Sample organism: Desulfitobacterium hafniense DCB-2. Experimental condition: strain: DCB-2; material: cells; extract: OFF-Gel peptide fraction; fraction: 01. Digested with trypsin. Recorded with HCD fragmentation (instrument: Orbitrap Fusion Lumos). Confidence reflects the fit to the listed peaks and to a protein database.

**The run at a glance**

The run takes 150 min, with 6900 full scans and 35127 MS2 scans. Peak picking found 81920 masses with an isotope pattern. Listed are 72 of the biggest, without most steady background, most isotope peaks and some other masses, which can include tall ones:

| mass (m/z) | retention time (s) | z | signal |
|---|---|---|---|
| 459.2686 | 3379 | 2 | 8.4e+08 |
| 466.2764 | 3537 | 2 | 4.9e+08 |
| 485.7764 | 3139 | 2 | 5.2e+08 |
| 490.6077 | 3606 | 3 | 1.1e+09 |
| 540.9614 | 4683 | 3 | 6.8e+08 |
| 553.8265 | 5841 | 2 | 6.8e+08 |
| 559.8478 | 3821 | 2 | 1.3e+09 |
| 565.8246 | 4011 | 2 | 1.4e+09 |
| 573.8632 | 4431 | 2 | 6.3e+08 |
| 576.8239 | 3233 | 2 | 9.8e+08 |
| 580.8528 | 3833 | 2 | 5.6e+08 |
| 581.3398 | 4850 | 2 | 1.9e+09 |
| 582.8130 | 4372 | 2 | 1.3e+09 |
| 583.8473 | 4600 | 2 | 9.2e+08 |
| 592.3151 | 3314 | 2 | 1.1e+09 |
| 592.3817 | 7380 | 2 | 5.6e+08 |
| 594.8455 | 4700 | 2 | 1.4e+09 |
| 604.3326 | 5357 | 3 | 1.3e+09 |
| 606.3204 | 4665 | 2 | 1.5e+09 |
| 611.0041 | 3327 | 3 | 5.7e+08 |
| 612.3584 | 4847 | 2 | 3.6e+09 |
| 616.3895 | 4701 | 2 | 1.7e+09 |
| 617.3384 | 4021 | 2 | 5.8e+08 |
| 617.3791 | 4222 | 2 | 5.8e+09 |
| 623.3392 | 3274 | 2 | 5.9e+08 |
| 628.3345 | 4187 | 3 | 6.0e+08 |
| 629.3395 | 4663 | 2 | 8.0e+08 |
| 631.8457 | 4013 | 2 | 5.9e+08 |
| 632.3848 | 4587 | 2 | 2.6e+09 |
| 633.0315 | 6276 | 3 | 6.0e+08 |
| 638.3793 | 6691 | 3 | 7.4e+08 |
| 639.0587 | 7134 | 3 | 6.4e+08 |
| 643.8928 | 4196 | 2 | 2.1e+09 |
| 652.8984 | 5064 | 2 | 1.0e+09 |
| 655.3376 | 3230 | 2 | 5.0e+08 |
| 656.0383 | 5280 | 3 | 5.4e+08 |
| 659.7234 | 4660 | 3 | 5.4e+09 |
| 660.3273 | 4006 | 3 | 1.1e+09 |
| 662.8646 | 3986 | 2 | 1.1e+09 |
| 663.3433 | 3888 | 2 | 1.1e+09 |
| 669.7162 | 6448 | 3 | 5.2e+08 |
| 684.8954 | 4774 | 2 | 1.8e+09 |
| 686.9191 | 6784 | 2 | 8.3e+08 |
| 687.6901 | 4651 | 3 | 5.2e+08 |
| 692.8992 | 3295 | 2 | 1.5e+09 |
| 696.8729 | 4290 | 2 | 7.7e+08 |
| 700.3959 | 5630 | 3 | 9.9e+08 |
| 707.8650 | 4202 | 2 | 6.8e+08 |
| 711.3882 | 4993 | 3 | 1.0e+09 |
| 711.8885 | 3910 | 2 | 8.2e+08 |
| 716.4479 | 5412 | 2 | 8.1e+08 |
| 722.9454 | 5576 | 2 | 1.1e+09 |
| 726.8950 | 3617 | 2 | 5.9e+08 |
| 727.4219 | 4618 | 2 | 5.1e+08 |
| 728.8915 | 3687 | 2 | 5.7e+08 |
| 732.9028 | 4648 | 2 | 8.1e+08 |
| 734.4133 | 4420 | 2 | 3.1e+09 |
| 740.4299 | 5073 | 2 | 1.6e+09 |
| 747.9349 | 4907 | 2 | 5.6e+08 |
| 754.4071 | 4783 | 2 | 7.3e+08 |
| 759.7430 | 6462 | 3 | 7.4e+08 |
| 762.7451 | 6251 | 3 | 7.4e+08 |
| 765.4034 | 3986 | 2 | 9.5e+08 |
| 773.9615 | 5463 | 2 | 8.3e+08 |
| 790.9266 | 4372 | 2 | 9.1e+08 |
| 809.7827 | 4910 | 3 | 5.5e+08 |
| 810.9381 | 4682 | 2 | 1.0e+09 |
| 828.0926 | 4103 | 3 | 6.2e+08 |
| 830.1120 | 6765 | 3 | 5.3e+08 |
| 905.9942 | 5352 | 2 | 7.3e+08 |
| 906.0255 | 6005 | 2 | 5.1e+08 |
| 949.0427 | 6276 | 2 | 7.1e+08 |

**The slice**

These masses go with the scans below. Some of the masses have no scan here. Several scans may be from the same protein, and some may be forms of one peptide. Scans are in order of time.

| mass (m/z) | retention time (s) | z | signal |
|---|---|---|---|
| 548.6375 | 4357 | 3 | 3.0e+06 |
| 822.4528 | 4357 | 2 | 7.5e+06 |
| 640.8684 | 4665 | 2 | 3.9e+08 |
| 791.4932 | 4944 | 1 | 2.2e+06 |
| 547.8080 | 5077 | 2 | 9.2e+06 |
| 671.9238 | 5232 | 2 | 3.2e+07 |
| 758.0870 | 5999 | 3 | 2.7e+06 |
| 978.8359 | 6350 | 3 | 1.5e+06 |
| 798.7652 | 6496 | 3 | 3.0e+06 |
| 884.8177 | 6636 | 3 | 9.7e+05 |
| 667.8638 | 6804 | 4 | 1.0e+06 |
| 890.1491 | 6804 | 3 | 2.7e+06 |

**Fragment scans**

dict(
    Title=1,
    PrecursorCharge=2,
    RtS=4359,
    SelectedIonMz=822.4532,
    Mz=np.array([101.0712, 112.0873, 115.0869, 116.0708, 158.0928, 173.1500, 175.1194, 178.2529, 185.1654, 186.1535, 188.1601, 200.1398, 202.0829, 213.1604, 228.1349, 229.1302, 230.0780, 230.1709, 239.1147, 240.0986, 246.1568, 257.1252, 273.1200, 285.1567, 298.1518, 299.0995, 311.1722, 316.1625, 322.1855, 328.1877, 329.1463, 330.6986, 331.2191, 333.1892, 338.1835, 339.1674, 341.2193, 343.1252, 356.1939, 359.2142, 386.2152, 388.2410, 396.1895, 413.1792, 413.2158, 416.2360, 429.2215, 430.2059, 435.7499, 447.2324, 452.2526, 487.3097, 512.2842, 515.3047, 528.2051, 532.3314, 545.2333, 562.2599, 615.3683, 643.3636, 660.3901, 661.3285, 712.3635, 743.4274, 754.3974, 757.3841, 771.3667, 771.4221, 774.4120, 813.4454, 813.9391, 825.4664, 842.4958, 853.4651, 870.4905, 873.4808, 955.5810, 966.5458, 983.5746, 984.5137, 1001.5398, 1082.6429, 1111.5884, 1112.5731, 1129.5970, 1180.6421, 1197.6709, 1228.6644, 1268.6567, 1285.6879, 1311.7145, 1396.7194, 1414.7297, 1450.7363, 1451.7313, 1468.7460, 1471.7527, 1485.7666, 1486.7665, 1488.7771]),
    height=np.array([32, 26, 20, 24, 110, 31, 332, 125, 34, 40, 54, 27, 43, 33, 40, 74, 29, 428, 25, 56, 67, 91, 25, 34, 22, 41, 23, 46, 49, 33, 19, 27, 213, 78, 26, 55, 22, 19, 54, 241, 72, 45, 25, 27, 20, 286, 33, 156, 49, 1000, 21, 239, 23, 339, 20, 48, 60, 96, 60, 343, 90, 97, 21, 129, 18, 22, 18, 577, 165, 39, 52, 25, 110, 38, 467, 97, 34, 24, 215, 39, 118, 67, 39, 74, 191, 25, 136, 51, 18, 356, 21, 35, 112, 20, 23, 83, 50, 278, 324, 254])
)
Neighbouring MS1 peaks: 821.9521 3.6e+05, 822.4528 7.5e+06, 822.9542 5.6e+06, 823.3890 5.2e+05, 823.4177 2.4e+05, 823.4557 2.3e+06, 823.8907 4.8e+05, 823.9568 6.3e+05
Fragment matches: y4 (447.23) | b5 (771.42) | b6 (870.49) | tag ion (230.17) | y12 (1285.69) | b4 (643.36) | b3 (515.30) | y1 (175.12) | b2 (416.24) | b1 (359.21) | a3 (487.31) | b7 (983.57) | a1 (331.22) | y10 (1129.60) | y7 (774.41) | y4-NH3 (430.21) | b9 (1197.67) | a5 (743.43) | y9 (1001.54) | y1-NH3 (158.09) | a6 (842.50) | y8 (873.48) | y6 (661.33) | y5 (562.26) | QQ internal (257.13) | y3 (333.19) | y2-NH3 (229.13) | y10-NH3 (1112.57) | y2 (246.16) | b8 (1082.64) | a4 (615.37) | y5-NH3 (545.23) | VQQ internal (356.19) | prec-NH3(2+) (813.94) | y11 (1228.66) | y3-NH3 (316.16) | a2 (388.24) | NS internal (202.08) | VQ internal (228.13) | y9-NH3 (984.51) | prec-H2O(2+) (813.45) | y10-H2O (1111.59) | b6-NH3 (853.47) | a7 (955.58) | VI-CO internal (185.17) | GVQ internal (285.16) | y4-H2O (429.22) | IVD internal (328.19) | VI internal (213.16) | Imm-Q (101.07) | DN internal (230.08) | VQ-CO internal (200.14) | Imm-R-NH3 (112.09) | b9-NH3 (1180.64) | NSA internal (273.12) | b7-NH3 (966.55) | y7-NH3 (757.38) | QVI internal (341.22) | b10 (1311.71) | GVQQ internal (413.22) | VDN internal (329.15) | y12-NH3 (1268.66) | b5-NH3 (754.40)
Candidate peptides:
* (tmt)-EGVQQVIVDNSAR | 99%
From: Penicillin-binding protein 2 (Dhaf_4348, B8FVF1)

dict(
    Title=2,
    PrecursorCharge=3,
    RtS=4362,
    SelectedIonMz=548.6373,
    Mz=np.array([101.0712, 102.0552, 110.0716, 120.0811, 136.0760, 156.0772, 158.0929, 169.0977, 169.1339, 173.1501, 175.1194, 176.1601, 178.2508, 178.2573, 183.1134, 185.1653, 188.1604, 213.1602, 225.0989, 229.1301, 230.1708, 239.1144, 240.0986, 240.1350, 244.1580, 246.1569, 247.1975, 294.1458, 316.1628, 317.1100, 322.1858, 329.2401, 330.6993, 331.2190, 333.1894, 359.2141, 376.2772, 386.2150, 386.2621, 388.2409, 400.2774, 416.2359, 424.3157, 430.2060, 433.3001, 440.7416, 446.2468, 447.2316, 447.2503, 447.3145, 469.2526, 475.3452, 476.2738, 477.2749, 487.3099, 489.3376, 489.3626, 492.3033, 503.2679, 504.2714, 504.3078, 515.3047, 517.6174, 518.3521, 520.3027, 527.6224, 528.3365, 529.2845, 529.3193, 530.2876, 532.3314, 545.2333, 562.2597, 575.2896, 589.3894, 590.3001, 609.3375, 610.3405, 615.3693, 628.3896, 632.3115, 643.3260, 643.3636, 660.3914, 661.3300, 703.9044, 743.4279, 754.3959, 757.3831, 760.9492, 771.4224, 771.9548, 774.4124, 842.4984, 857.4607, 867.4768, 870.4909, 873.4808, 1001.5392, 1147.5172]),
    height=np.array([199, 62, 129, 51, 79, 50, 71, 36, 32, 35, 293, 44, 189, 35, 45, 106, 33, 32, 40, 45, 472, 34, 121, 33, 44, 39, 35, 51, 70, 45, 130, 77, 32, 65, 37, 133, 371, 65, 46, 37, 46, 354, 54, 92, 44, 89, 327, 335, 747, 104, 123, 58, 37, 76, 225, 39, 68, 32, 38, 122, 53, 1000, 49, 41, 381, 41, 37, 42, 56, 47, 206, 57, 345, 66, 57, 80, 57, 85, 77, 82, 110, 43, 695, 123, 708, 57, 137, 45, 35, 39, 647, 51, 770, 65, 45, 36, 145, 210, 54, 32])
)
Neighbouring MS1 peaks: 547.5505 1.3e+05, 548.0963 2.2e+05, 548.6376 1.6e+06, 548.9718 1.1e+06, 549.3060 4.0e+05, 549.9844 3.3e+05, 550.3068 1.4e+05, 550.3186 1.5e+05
Same neutral mass as scan 1, in a different charge state and at about the same time. Shared peaks include that scan's y2, y3, y4, y5, y6, y7, y8 and y9.
Fragment matches: b3 (515.30) | y7 (774.41) | y6 (661.33) | b4 (643.36) | b5 (771.42) | tag ion (230.17) | b2 (416.24) | y5 (562.26) | y4 (447.23) | y1 (175.12) | a3 (487.31) | y8 (873.48) | Imm-Q (101.07) | b6 (870.49) | a5 (743.43) | b1 (359.21) | VI-CO internal (185.17) | y4-NH3 (430.21) | a4 (615.37) | y1-NH3 (158.09) | y3-NH3 (316.16) | a1 (331.22) | a6 (842.50) | Imm-E (102.06) | y5-NH3 (545.23) | y9 (1001.54) | DNS internal (317.11) | b5-NH3 (754.40) | y2-NH3 (229.13) | y2 (246.16) | y3 (333.19) | a2 (388.24) | y7-NH3 (757.38) | VI internal (213.16)
Candidate peptides:
* (tmt)-EGVQQVIVDNSAR | 99%
From: Penicillin-binding protein 2 (Dhaf_4348, B8FVF1)

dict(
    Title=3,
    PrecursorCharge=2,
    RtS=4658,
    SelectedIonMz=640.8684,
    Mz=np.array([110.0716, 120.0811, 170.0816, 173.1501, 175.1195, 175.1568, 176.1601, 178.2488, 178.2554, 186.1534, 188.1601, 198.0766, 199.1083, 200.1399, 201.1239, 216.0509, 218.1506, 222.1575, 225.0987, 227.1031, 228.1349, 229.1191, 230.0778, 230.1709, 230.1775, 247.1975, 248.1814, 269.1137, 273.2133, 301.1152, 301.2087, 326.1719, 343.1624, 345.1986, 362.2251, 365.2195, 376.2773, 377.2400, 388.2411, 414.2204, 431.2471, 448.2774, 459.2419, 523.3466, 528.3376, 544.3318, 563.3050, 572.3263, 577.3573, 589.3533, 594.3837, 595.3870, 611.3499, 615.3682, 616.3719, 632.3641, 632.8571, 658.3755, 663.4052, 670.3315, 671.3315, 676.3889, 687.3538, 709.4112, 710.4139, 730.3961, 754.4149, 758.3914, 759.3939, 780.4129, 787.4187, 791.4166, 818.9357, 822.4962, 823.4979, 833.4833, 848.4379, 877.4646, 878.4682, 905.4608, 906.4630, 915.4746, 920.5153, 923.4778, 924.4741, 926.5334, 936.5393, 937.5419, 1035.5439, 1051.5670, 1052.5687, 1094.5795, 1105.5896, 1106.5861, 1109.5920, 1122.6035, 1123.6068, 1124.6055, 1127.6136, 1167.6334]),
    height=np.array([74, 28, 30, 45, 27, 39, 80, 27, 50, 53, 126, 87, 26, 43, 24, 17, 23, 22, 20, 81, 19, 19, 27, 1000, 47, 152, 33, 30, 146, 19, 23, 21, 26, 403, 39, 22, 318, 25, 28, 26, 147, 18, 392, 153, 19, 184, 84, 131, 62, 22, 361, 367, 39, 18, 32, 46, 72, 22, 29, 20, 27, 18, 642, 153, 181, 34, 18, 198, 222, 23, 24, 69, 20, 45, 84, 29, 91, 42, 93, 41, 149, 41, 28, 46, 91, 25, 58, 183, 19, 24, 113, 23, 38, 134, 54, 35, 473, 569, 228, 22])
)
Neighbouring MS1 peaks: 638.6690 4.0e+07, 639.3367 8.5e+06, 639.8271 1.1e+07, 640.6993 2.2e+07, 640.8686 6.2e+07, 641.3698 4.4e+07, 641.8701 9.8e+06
Fragment matches: tag ion (230.17) | b4 (687.35) | b1 (345.20) | b2 (459.24) | y3 (594.38) | y1 (376.28) | b5 (758.39) | a3 (544.33) | y2 (523.35) | y4 (709.41) | a2 (431.25) | b3 (572.33) | y3-NH3 (577.36) | y6 (936.54) | y5 (822.50) | a6 (877.46) | b6 (905.46) | a5 (730.40) | Imm-F (120.08) | NID internal (343.16) | b4-NH3 (670.33)
Candidate peptides:
* (tmt)-DNIDAFK(tmt) | 99%
From: Dinitrogenase iron-molybdenum cofactor biosynthesis protein (Dhaf_1982, B8FRA7)

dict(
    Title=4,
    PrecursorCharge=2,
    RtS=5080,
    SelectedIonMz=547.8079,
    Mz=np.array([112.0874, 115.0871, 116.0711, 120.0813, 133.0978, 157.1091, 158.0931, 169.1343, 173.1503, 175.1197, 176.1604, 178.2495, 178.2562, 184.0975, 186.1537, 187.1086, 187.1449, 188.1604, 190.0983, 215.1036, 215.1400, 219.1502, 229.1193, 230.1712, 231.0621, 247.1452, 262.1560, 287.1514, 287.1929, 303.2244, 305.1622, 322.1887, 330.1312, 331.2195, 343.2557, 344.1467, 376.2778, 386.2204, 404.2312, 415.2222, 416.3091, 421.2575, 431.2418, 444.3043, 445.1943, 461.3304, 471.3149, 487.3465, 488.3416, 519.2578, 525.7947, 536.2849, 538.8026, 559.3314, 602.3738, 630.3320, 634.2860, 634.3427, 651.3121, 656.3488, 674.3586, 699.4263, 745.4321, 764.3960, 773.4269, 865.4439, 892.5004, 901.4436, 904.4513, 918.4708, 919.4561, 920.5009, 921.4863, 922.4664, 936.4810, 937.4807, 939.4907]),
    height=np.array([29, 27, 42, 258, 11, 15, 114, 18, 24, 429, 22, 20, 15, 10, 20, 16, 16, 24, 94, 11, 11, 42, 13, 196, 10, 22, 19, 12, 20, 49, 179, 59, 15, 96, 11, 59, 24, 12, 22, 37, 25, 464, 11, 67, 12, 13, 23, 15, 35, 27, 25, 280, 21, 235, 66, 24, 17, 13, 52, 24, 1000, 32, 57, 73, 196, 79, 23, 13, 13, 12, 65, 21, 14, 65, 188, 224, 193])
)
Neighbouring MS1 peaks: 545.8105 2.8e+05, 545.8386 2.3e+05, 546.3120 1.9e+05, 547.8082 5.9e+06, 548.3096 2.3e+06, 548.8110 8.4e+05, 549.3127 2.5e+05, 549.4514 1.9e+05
Fragment matches: b4 (674.36) | y3 (421.26) | y1 (175.12) | y4 (536.28) | Imm-F (120.08) | b3 (559.33) | b5 (773.43) | tag ion (230.17) | y2-NH3 (305.16) | y1-NH3 (158.09) | b1 (331.22) | y6 (764.40) | b2 (444.30) | LDD internal (344.15) | y2 (322.19) | a5 (745.43) | y5 (651.31) | a1 (303.22) | VF-CO internal (219.15) | Imm-R-NH3 (112.09) | y4-NH3 (519.26) | a2 (416.31) | b4-H2O (656.35) | a6 (892.50) | y3-NH3 (404.23) | VF internal (247.15) | b6 (920.50) | prec-H2O(2+) (538.80) | y5-NH3 (634.29) | DV-CO internal (187.11) | DDV internal (330.13) | y1-H2O (157.11) | LD internal (229.12) | DV internal (215.10) | DD internal (231.06)
Candidate peptides:
* (tmt)-TLDDVFR | 99%
From: Penicillin-binding protein 2 (Dhaf_4348, B8FVF1)

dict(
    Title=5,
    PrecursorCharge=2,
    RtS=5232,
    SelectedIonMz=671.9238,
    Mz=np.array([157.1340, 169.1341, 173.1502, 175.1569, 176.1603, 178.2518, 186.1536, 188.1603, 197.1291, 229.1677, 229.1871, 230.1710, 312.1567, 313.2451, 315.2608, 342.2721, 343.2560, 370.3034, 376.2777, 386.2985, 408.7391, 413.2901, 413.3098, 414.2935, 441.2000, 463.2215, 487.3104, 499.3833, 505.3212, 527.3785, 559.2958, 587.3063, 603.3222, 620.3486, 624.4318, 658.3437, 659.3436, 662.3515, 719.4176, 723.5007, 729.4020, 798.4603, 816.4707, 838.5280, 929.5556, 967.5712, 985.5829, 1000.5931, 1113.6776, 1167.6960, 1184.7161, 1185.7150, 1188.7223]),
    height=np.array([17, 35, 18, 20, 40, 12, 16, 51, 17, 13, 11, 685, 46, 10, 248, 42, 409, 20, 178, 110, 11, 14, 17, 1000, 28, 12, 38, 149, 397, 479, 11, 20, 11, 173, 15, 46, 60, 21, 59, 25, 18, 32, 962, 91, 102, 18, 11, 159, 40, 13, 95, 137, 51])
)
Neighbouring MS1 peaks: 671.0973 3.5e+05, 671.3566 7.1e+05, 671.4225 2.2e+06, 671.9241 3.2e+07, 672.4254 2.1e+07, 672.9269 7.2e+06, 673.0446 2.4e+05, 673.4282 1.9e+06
Fragment matches: b2 (414.29) | y5 (816.47) | tag ion (230.17) | b3 (527.38) | b1 (343.26) | y2 (505.32) | a1 (315.26) | y1 (376.28) | y3 (620.35) | y7 (1000.59) | a3 (499.38) | a2 (386.30) | y6 (929.56) | b6 (838.53) | y4 (719.42) | PVD internal (312.16) | y2-H2O (487.31) | PV-CO internal (169.13) | y5-H2O (798.46) | PVDE internal (441.20) | b5 (723.50) | b7 (967.57) | PV internal (197.13) | b4 (624.43) | y5(2+) (408.74) | y3-NH3 (603.32)
Candidate peptides:
* (tmt)-IAIPVDEK(tmt) | 99%
From: Dinitrogenase iron-molybdenum cofactor biosynthesis protein (Dhaf_1982, B8FRA7)

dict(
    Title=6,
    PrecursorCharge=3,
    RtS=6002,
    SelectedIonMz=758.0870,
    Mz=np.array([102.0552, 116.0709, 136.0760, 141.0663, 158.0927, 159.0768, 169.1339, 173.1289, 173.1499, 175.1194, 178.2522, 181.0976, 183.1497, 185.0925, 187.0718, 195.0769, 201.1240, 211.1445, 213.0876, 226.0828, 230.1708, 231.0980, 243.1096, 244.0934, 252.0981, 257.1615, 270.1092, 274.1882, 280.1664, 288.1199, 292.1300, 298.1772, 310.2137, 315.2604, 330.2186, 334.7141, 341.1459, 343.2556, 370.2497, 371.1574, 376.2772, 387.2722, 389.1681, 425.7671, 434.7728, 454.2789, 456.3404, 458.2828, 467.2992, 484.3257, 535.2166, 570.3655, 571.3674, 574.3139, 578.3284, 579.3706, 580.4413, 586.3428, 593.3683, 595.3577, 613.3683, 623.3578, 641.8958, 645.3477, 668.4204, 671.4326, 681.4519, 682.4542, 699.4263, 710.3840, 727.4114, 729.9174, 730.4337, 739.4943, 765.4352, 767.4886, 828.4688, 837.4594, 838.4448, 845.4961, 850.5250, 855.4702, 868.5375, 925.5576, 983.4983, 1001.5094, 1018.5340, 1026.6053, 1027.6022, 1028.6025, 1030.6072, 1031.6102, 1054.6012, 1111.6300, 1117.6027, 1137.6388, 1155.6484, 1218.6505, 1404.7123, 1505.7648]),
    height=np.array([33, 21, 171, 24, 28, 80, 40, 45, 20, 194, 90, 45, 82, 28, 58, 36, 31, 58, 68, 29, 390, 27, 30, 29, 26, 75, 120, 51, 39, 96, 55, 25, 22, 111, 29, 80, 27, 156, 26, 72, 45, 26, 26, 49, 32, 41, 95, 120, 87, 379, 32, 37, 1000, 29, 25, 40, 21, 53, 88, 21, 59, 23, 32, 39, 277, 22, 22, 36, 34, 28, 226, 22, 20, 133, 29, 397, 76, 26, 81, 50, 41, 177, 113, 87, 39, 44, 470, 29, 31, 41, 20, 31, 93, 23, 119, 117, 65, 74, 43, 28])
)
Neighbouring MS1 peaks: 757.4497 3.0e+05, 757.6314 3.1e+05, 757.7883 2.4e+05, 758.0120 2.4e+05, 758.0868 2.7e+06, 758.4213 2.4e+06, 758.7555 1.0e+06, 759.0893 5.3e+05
Fragment matches: b3 (571.37) | y8 (1018.53) | b5 (767.49) | tag ion (230.17) | y4 (484.33) | b4 (668.42) | y6 (727.41) | y1 (175.12) | y7 (855.47) | Imm-Y (136.08) | b1 (343.26) | a5 (739.49) | TGE-H2O internal (270.11) | y9 (1117.60) | b9-H2O (1137.64) | b6 (868.54) | a1 (315.26) | TGE internal (288.12) | b2 (456.34) | b8 (1054.60) | y4-NH3 (467.30) | b7 (925.56) | PI-CO internal (183.15) | y7-NH3 (838.44) | TG internal (159.08) | y2-NH3 (257.16) | y10 (1218.65) | DP internal (213.09) | b9 (1155.65) | y5 (613.37) | PI internal (211.14) | GE internal (187.07) | YQ internal (292.13) | y2 (274.19) | VT-CO internal (173.13) | y8-NH3 (1001.51) | y12 (1404.71) | b6-H2O (850.53) | PVT-H2O internal (280.17) | Imm-E (102.06) | YQNE internal (535.22) | VT internal (201.12) | a8 iso1 (1027.60) | QN internal (243.11) | a8 (1026.61) | NE internal (244.09) | NE-H2O internal (226.08) | y6-NH3 (710.38) | y13 (1505.76) | y1-NH3 (158.09) | DP-CO internal (185.09) | ET internal (231.10) | NEP internal (341.15) | y7-H2O (837.46) | y3 (387.27) | TGET internal (389.17) | y3-NH3 (370.25) | PVT internal (298.18) | TG-H2O internal (141.07) | PIV internal (310.21) | y5-H2O (595.36)
Candidate peptides:
* (tmt)-ILDPVTGETVYQNEPIVR | 99%
From: Penicillin-binding protein 2 (Dhaf_4348, B8FVF1)

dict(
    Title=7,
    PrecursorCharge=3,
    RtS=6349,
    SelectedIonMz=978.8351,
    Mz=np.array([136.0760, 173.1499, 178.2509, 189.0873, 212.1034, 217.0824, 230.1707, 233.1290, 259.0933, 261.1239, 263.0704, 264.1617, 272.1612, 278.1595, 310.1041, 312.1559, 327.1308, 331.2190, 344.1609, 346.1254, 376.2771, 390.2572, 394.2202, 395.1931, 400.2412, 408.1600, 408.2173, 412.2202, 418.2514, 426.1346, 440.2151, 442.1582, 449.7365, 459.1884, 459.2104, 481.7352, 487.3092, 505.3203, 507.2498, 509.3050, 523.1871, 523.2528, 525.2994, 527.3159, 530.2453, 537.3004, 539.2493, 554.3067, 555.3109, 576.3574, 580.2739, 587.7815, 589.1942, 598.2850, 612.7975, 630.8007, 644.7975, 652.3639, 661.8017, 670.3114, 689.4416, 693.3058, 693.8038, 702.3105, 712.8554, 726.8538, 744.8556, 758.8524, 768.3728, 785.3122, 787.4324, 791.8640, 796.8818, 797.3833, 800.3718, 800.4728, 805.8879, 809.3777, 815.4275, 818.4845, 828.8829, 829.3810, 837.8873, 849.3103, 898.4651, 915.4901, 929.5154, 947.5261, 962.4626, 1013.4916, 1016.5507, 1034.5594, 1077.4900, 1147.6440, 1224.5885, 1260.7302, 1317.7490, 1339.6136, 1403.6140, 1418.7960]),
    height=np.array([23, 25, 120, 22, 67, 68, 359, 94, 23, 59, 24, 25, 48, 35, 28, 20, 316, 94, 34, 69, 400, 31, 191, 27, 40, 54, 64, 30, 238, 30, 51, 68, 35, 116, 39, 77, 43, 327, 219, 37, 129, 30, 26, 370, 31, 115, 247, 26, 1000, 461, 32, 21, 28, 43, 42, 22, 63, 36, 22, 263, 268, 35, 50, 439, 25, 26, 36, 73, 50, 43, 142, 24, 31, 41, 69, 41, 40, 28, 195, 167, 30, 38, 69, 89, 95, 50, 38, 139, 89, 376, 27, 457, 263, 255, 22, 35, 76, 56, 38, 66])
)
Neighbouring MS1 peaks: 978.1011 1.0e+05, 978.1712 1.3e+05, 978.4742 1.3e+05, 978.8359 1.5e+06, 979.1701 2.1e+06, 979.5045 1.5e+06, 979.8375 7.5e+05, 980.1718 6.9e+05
Fragment matches: b3 (555.31) | y3 (576.36) | y7 (1034.56) | b10(2+) (702.31) | y1 (376.28) | b7-CH4SO (1013.49) | a3 (527.32) | tag ion (230.17) | y2 (505.32) | DPN internal (327.13) | y4 (689.44) | b7 (1077.49) | y8 (1147.64) | b7(2+) (539.25) | b2 (418.25) | b5 (815.43) | y5 (818.48) | a5 (787.43) | y6 (947.53) | PYM(ox)D internal (523.19) | b3-H2O (537.30) | b6-CH4SO (898.47) | PY-CO internal (233.13) | b1 (331.22) | b6 (962.46) | b6(2+) (481.74) | y10 (1317.75) | b11(2+) (758.85) | SEE internal (346.13) | b13(2+) (837.89) | b12-H2O(2+) (800.37) | SE internal (217.08) | DPND internal (442.16) | PN internal (212.10) | y11 (1418.80) | b5(2+) (408.22) | b9(2+) (644.80) | PY internal (261.12) | b10-CH4SO (1339.61) | PYM(ox) internal (408.16) | PNDL internal (440.22) | b10-NH3(2+) (693.80) | LTG internal (272.16) | y2-H2O (487.31) | PNDLTG internal (598.29) | y5-H2O (800.47) | b2-H2O (400.24) | ISEE internal (459.21) | y15(2+) (929.52) | b13-NH3(2+) (829.38) | b10 (1403.61) | b4 (652.36) | b3(2+) (278.16) | b10-H2O(2+) (693.31) | y9 (1260.73) | a2 (390.26) | b7-H2O(2+) (530.25) | b13-H2O(2+) (828.88) | YM(ox)D internal (426.13) | b12(2+) (809.38) | y7-H2O (1016.55) | M(ox)D internal (263.07) | EE internal (259.09) | Imm-Y (136.08) | SE-CO internal (189.09) | b9-CH4SO (1224.59) | b8(2+) (587.78)
Candidate peptides:
* (tmt)-TSHPYM(ox)DPNDLTGIISEELAEK(tmt) | 99%
From: Penicillin-binding protein 2 (Dhaf_4348, B8FVF1)

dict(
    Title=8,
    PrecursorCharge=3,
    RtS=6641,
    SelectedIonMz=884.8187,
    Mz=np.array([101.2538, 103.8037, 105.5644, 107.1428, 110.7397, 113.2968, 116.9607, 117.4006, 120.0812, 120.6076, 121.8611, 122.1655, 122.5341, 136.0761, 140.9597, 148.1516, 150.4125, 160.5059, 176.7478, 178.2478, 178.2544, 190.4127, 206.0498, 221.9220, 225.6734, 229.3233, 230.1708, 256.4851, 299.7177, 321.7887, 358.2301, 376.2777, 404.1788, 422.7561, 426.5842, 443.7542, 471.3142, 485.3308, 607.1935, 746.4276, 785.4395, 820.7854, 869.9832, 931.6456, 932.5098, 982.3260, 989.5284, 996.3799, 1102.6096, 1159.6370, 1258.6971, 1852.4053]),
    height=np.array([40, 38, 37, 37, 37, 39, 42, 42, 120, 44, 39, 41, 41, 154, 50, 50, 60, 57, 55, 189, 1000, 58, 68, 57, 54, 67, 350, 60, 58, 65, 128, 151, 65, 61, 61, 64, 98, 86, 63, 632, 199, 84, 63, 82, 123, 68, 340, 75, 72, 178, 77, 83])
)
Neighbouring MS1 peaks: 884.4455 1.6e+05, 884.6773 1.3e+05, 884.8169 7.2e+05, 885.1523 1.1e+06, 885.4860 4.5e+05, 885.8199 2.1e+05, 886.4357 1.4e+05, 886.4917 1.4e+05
Fragment matches: y5 (746.43) | tag ion (230.17) | b7 (989.53) | b5 (785.44) | b9 (1159.64) | Imm-Y (136.08) | y1 (376.28) | b1 (358.23) | b6 (932.51) | Imm-F (120.08) | b2 (471.31) | b10 (1258.70) | b8 (1102.61)
Candidate peptides:
* (tmt)-QIANEFGLGVYTGVDIPGESK(tmt) | 99%
From: Penicillin-binding protein 2 (Dhaf_4348, B8FVF1)

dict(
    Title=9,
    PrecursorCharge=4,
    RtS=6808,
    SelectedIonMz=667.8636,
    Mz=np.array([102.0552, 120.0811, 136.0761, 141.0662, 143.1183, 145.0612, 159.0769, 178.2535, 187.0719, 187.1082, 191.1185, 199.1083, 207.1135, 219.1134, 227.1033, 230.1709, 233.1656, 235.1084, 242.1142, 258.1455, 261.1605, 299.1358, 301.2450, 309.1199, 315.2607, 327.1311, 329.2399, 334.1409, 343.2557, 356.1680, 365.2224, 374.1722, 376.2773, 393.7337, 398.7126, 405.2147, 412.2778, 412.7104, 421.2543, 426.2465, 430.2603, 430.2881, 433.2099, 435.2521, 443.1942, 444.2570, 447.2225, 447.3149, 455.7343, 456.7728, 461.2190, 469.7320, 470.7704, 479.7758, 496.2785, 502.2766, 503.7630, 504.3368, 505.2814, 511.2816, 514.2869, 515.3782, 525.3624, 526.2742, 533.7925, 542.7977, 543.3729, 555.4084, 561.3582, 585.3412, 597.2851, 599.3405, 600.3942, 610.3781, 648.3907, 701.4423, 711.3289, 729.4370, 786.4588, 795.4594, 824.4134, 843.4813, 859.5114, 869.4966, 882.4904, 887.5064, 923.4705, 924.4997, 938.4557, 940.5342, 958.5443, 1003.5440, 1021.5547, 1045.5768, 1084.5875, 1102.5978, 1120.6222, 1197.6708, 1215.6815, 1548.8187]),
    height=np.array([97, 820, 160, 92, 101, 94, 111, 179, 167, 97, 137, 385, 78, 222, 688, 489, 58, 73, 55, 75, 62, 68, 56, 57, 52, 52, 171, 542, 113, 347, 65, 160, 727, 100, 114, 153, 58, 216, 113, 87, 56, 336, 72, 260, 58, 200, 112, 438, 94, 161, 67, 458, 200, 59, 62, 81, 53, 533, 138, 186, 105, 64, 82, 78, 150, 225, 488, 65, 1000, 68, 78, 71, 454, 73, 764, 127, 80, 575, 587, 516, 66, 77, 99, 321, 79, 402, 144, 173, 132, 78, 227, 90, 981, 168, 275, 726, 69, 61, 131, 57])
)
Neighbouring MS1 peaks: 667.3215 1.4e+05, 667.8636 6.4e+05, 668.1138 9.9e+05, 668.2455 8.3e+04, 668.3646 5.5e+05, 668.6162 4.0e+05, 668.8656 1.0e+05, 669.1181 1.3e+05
Fragment matches: y4 (561.36) | y8 (1021.55) | Imm-F (120.08) | y5 (648.39) | y1 (376.28) | b10 (1102.60) | PE internal (227.10) | b6 (786.46) | b5 (729.44) | FAD internal (334.14) | y3 (504.34) | y6 (795.46) | tag ion (230.17) | b3 (543.37) | b4 (600.39) | y2 (447.31) | b7 (887.51) | PE-CO internal (199.11) | b2 (430.29) | b7-H2O (869.50) | b10-H2O (1084.59) | b8 (958.54) | FA internal (219.11) | y8(2+) (511.28) | y7 (924.50) | b1 (329.24) | b9 (1045.58) | GE internal (187.07) | PEF internal (374.17) | SGIF internal (405.21) | FA-CO internal (191.12) | b11 (1215.68) | a5 (701.44) | IFAD internal (447.22) | GT internal (159.08) | a7 (859.51) | Imm-E (102.06) | SG internal (145.06) | GT-H2O internal (141.07) | y8-H2O (1003.54) | b3-H2O (525.36) | y8-H2O(2+) (502.28) | b8-H2O (940.53) | FS-CO internal (207.11) | SGI internal (258.15) | FS internal (235.11) | FADV internal (433.21) | y9 (1120.62) | a3 (515.38) | IF internal (261.16) | b11-H2O (1197.67) | IF-CO internal (233.17) | b2-H2O (412.28) | b14 (1548.82) | a1 (301.25)
Candidate peptides:
* (tmt)-VTIGEGTASGIFADVPEFSGGAK(tmt) | 99%
From: Penicillin-binding protein 2 (Dhaf_4348, B8FVF1)

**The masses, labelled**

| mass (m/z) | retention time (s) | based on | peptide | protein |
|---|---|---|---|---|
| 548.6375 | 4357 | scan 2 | (tmt)-EGVQQVIVDNSAR | Penicillin-binding protein 2 (B8FVF1) |
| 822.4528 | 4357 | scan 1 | (tmt)-EGVQQVIVDNSAR | Penicillin-binding protein 2 (B8FVF1) |
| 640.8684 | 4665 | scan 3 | (tmt)-DNIDAFK(tmt) | Dinitrogenase iron-molybdenum cofactor biosynthesis protein (B8FRA7) |
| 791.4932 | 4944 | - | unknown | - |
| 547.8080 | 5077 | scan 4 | (tmt)-TLDDVFR | Penicillin-binding protein 2 (B8FVF1) |
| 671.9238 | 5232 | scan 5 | (tmt)-IAIPVDEK(tmt) | Dinitrogenase iron-molybdenum cofactor biosynthesis protein (B8FRA7) |
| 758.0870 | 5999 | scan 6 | (tmt)-ILDPVTGETVYQNEPIVR | Penicillin-binding protein 2 (B8FVF1) |
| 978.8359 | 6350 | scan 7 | (tmt)-TSHPYM(ox)DPNDLTGIISEELAEK(tmt) | Penicillin-binding protein 2 (B8FVF1) |
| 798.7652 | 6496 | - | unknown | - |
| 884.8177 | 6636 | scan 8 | (tmt)-QIANEFGLGVYTGVDIPGESK(tmt) | Penicillin-binding protein 2 (B8FVF1) |
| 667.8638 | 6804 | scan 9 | (tmt)-VTIGEGTASGIFADVPEFSGGAK(tmt) | Penicillin-binding protein 2 (B8FVF1) |
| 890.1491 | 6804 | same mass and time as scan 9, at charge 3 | (tmt)-VTIGEGTASGIFADVPEFSGGAK(tmt) | Penicillin-binding protein 2 (B8FVF1) |

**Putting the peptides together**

- Scans 1, 2, 4, 6, 7, 8 and 9: 6 peptides of Penicillin-binding protein 2 (Dhaf_4348, B8FVF1). These scans cover residues 235-247, 278-284, 313-334, 435-455, 572-589 and 609-631 of its 697 residues.
- Scans 3 and 5: 2 peptides of Dinitrogenase iron-molybdenum cofactor biosynthesis protein (Dhaf_1982, B8FRA7). These scans cover residues 3-10 and 96-102 of its 122 residues.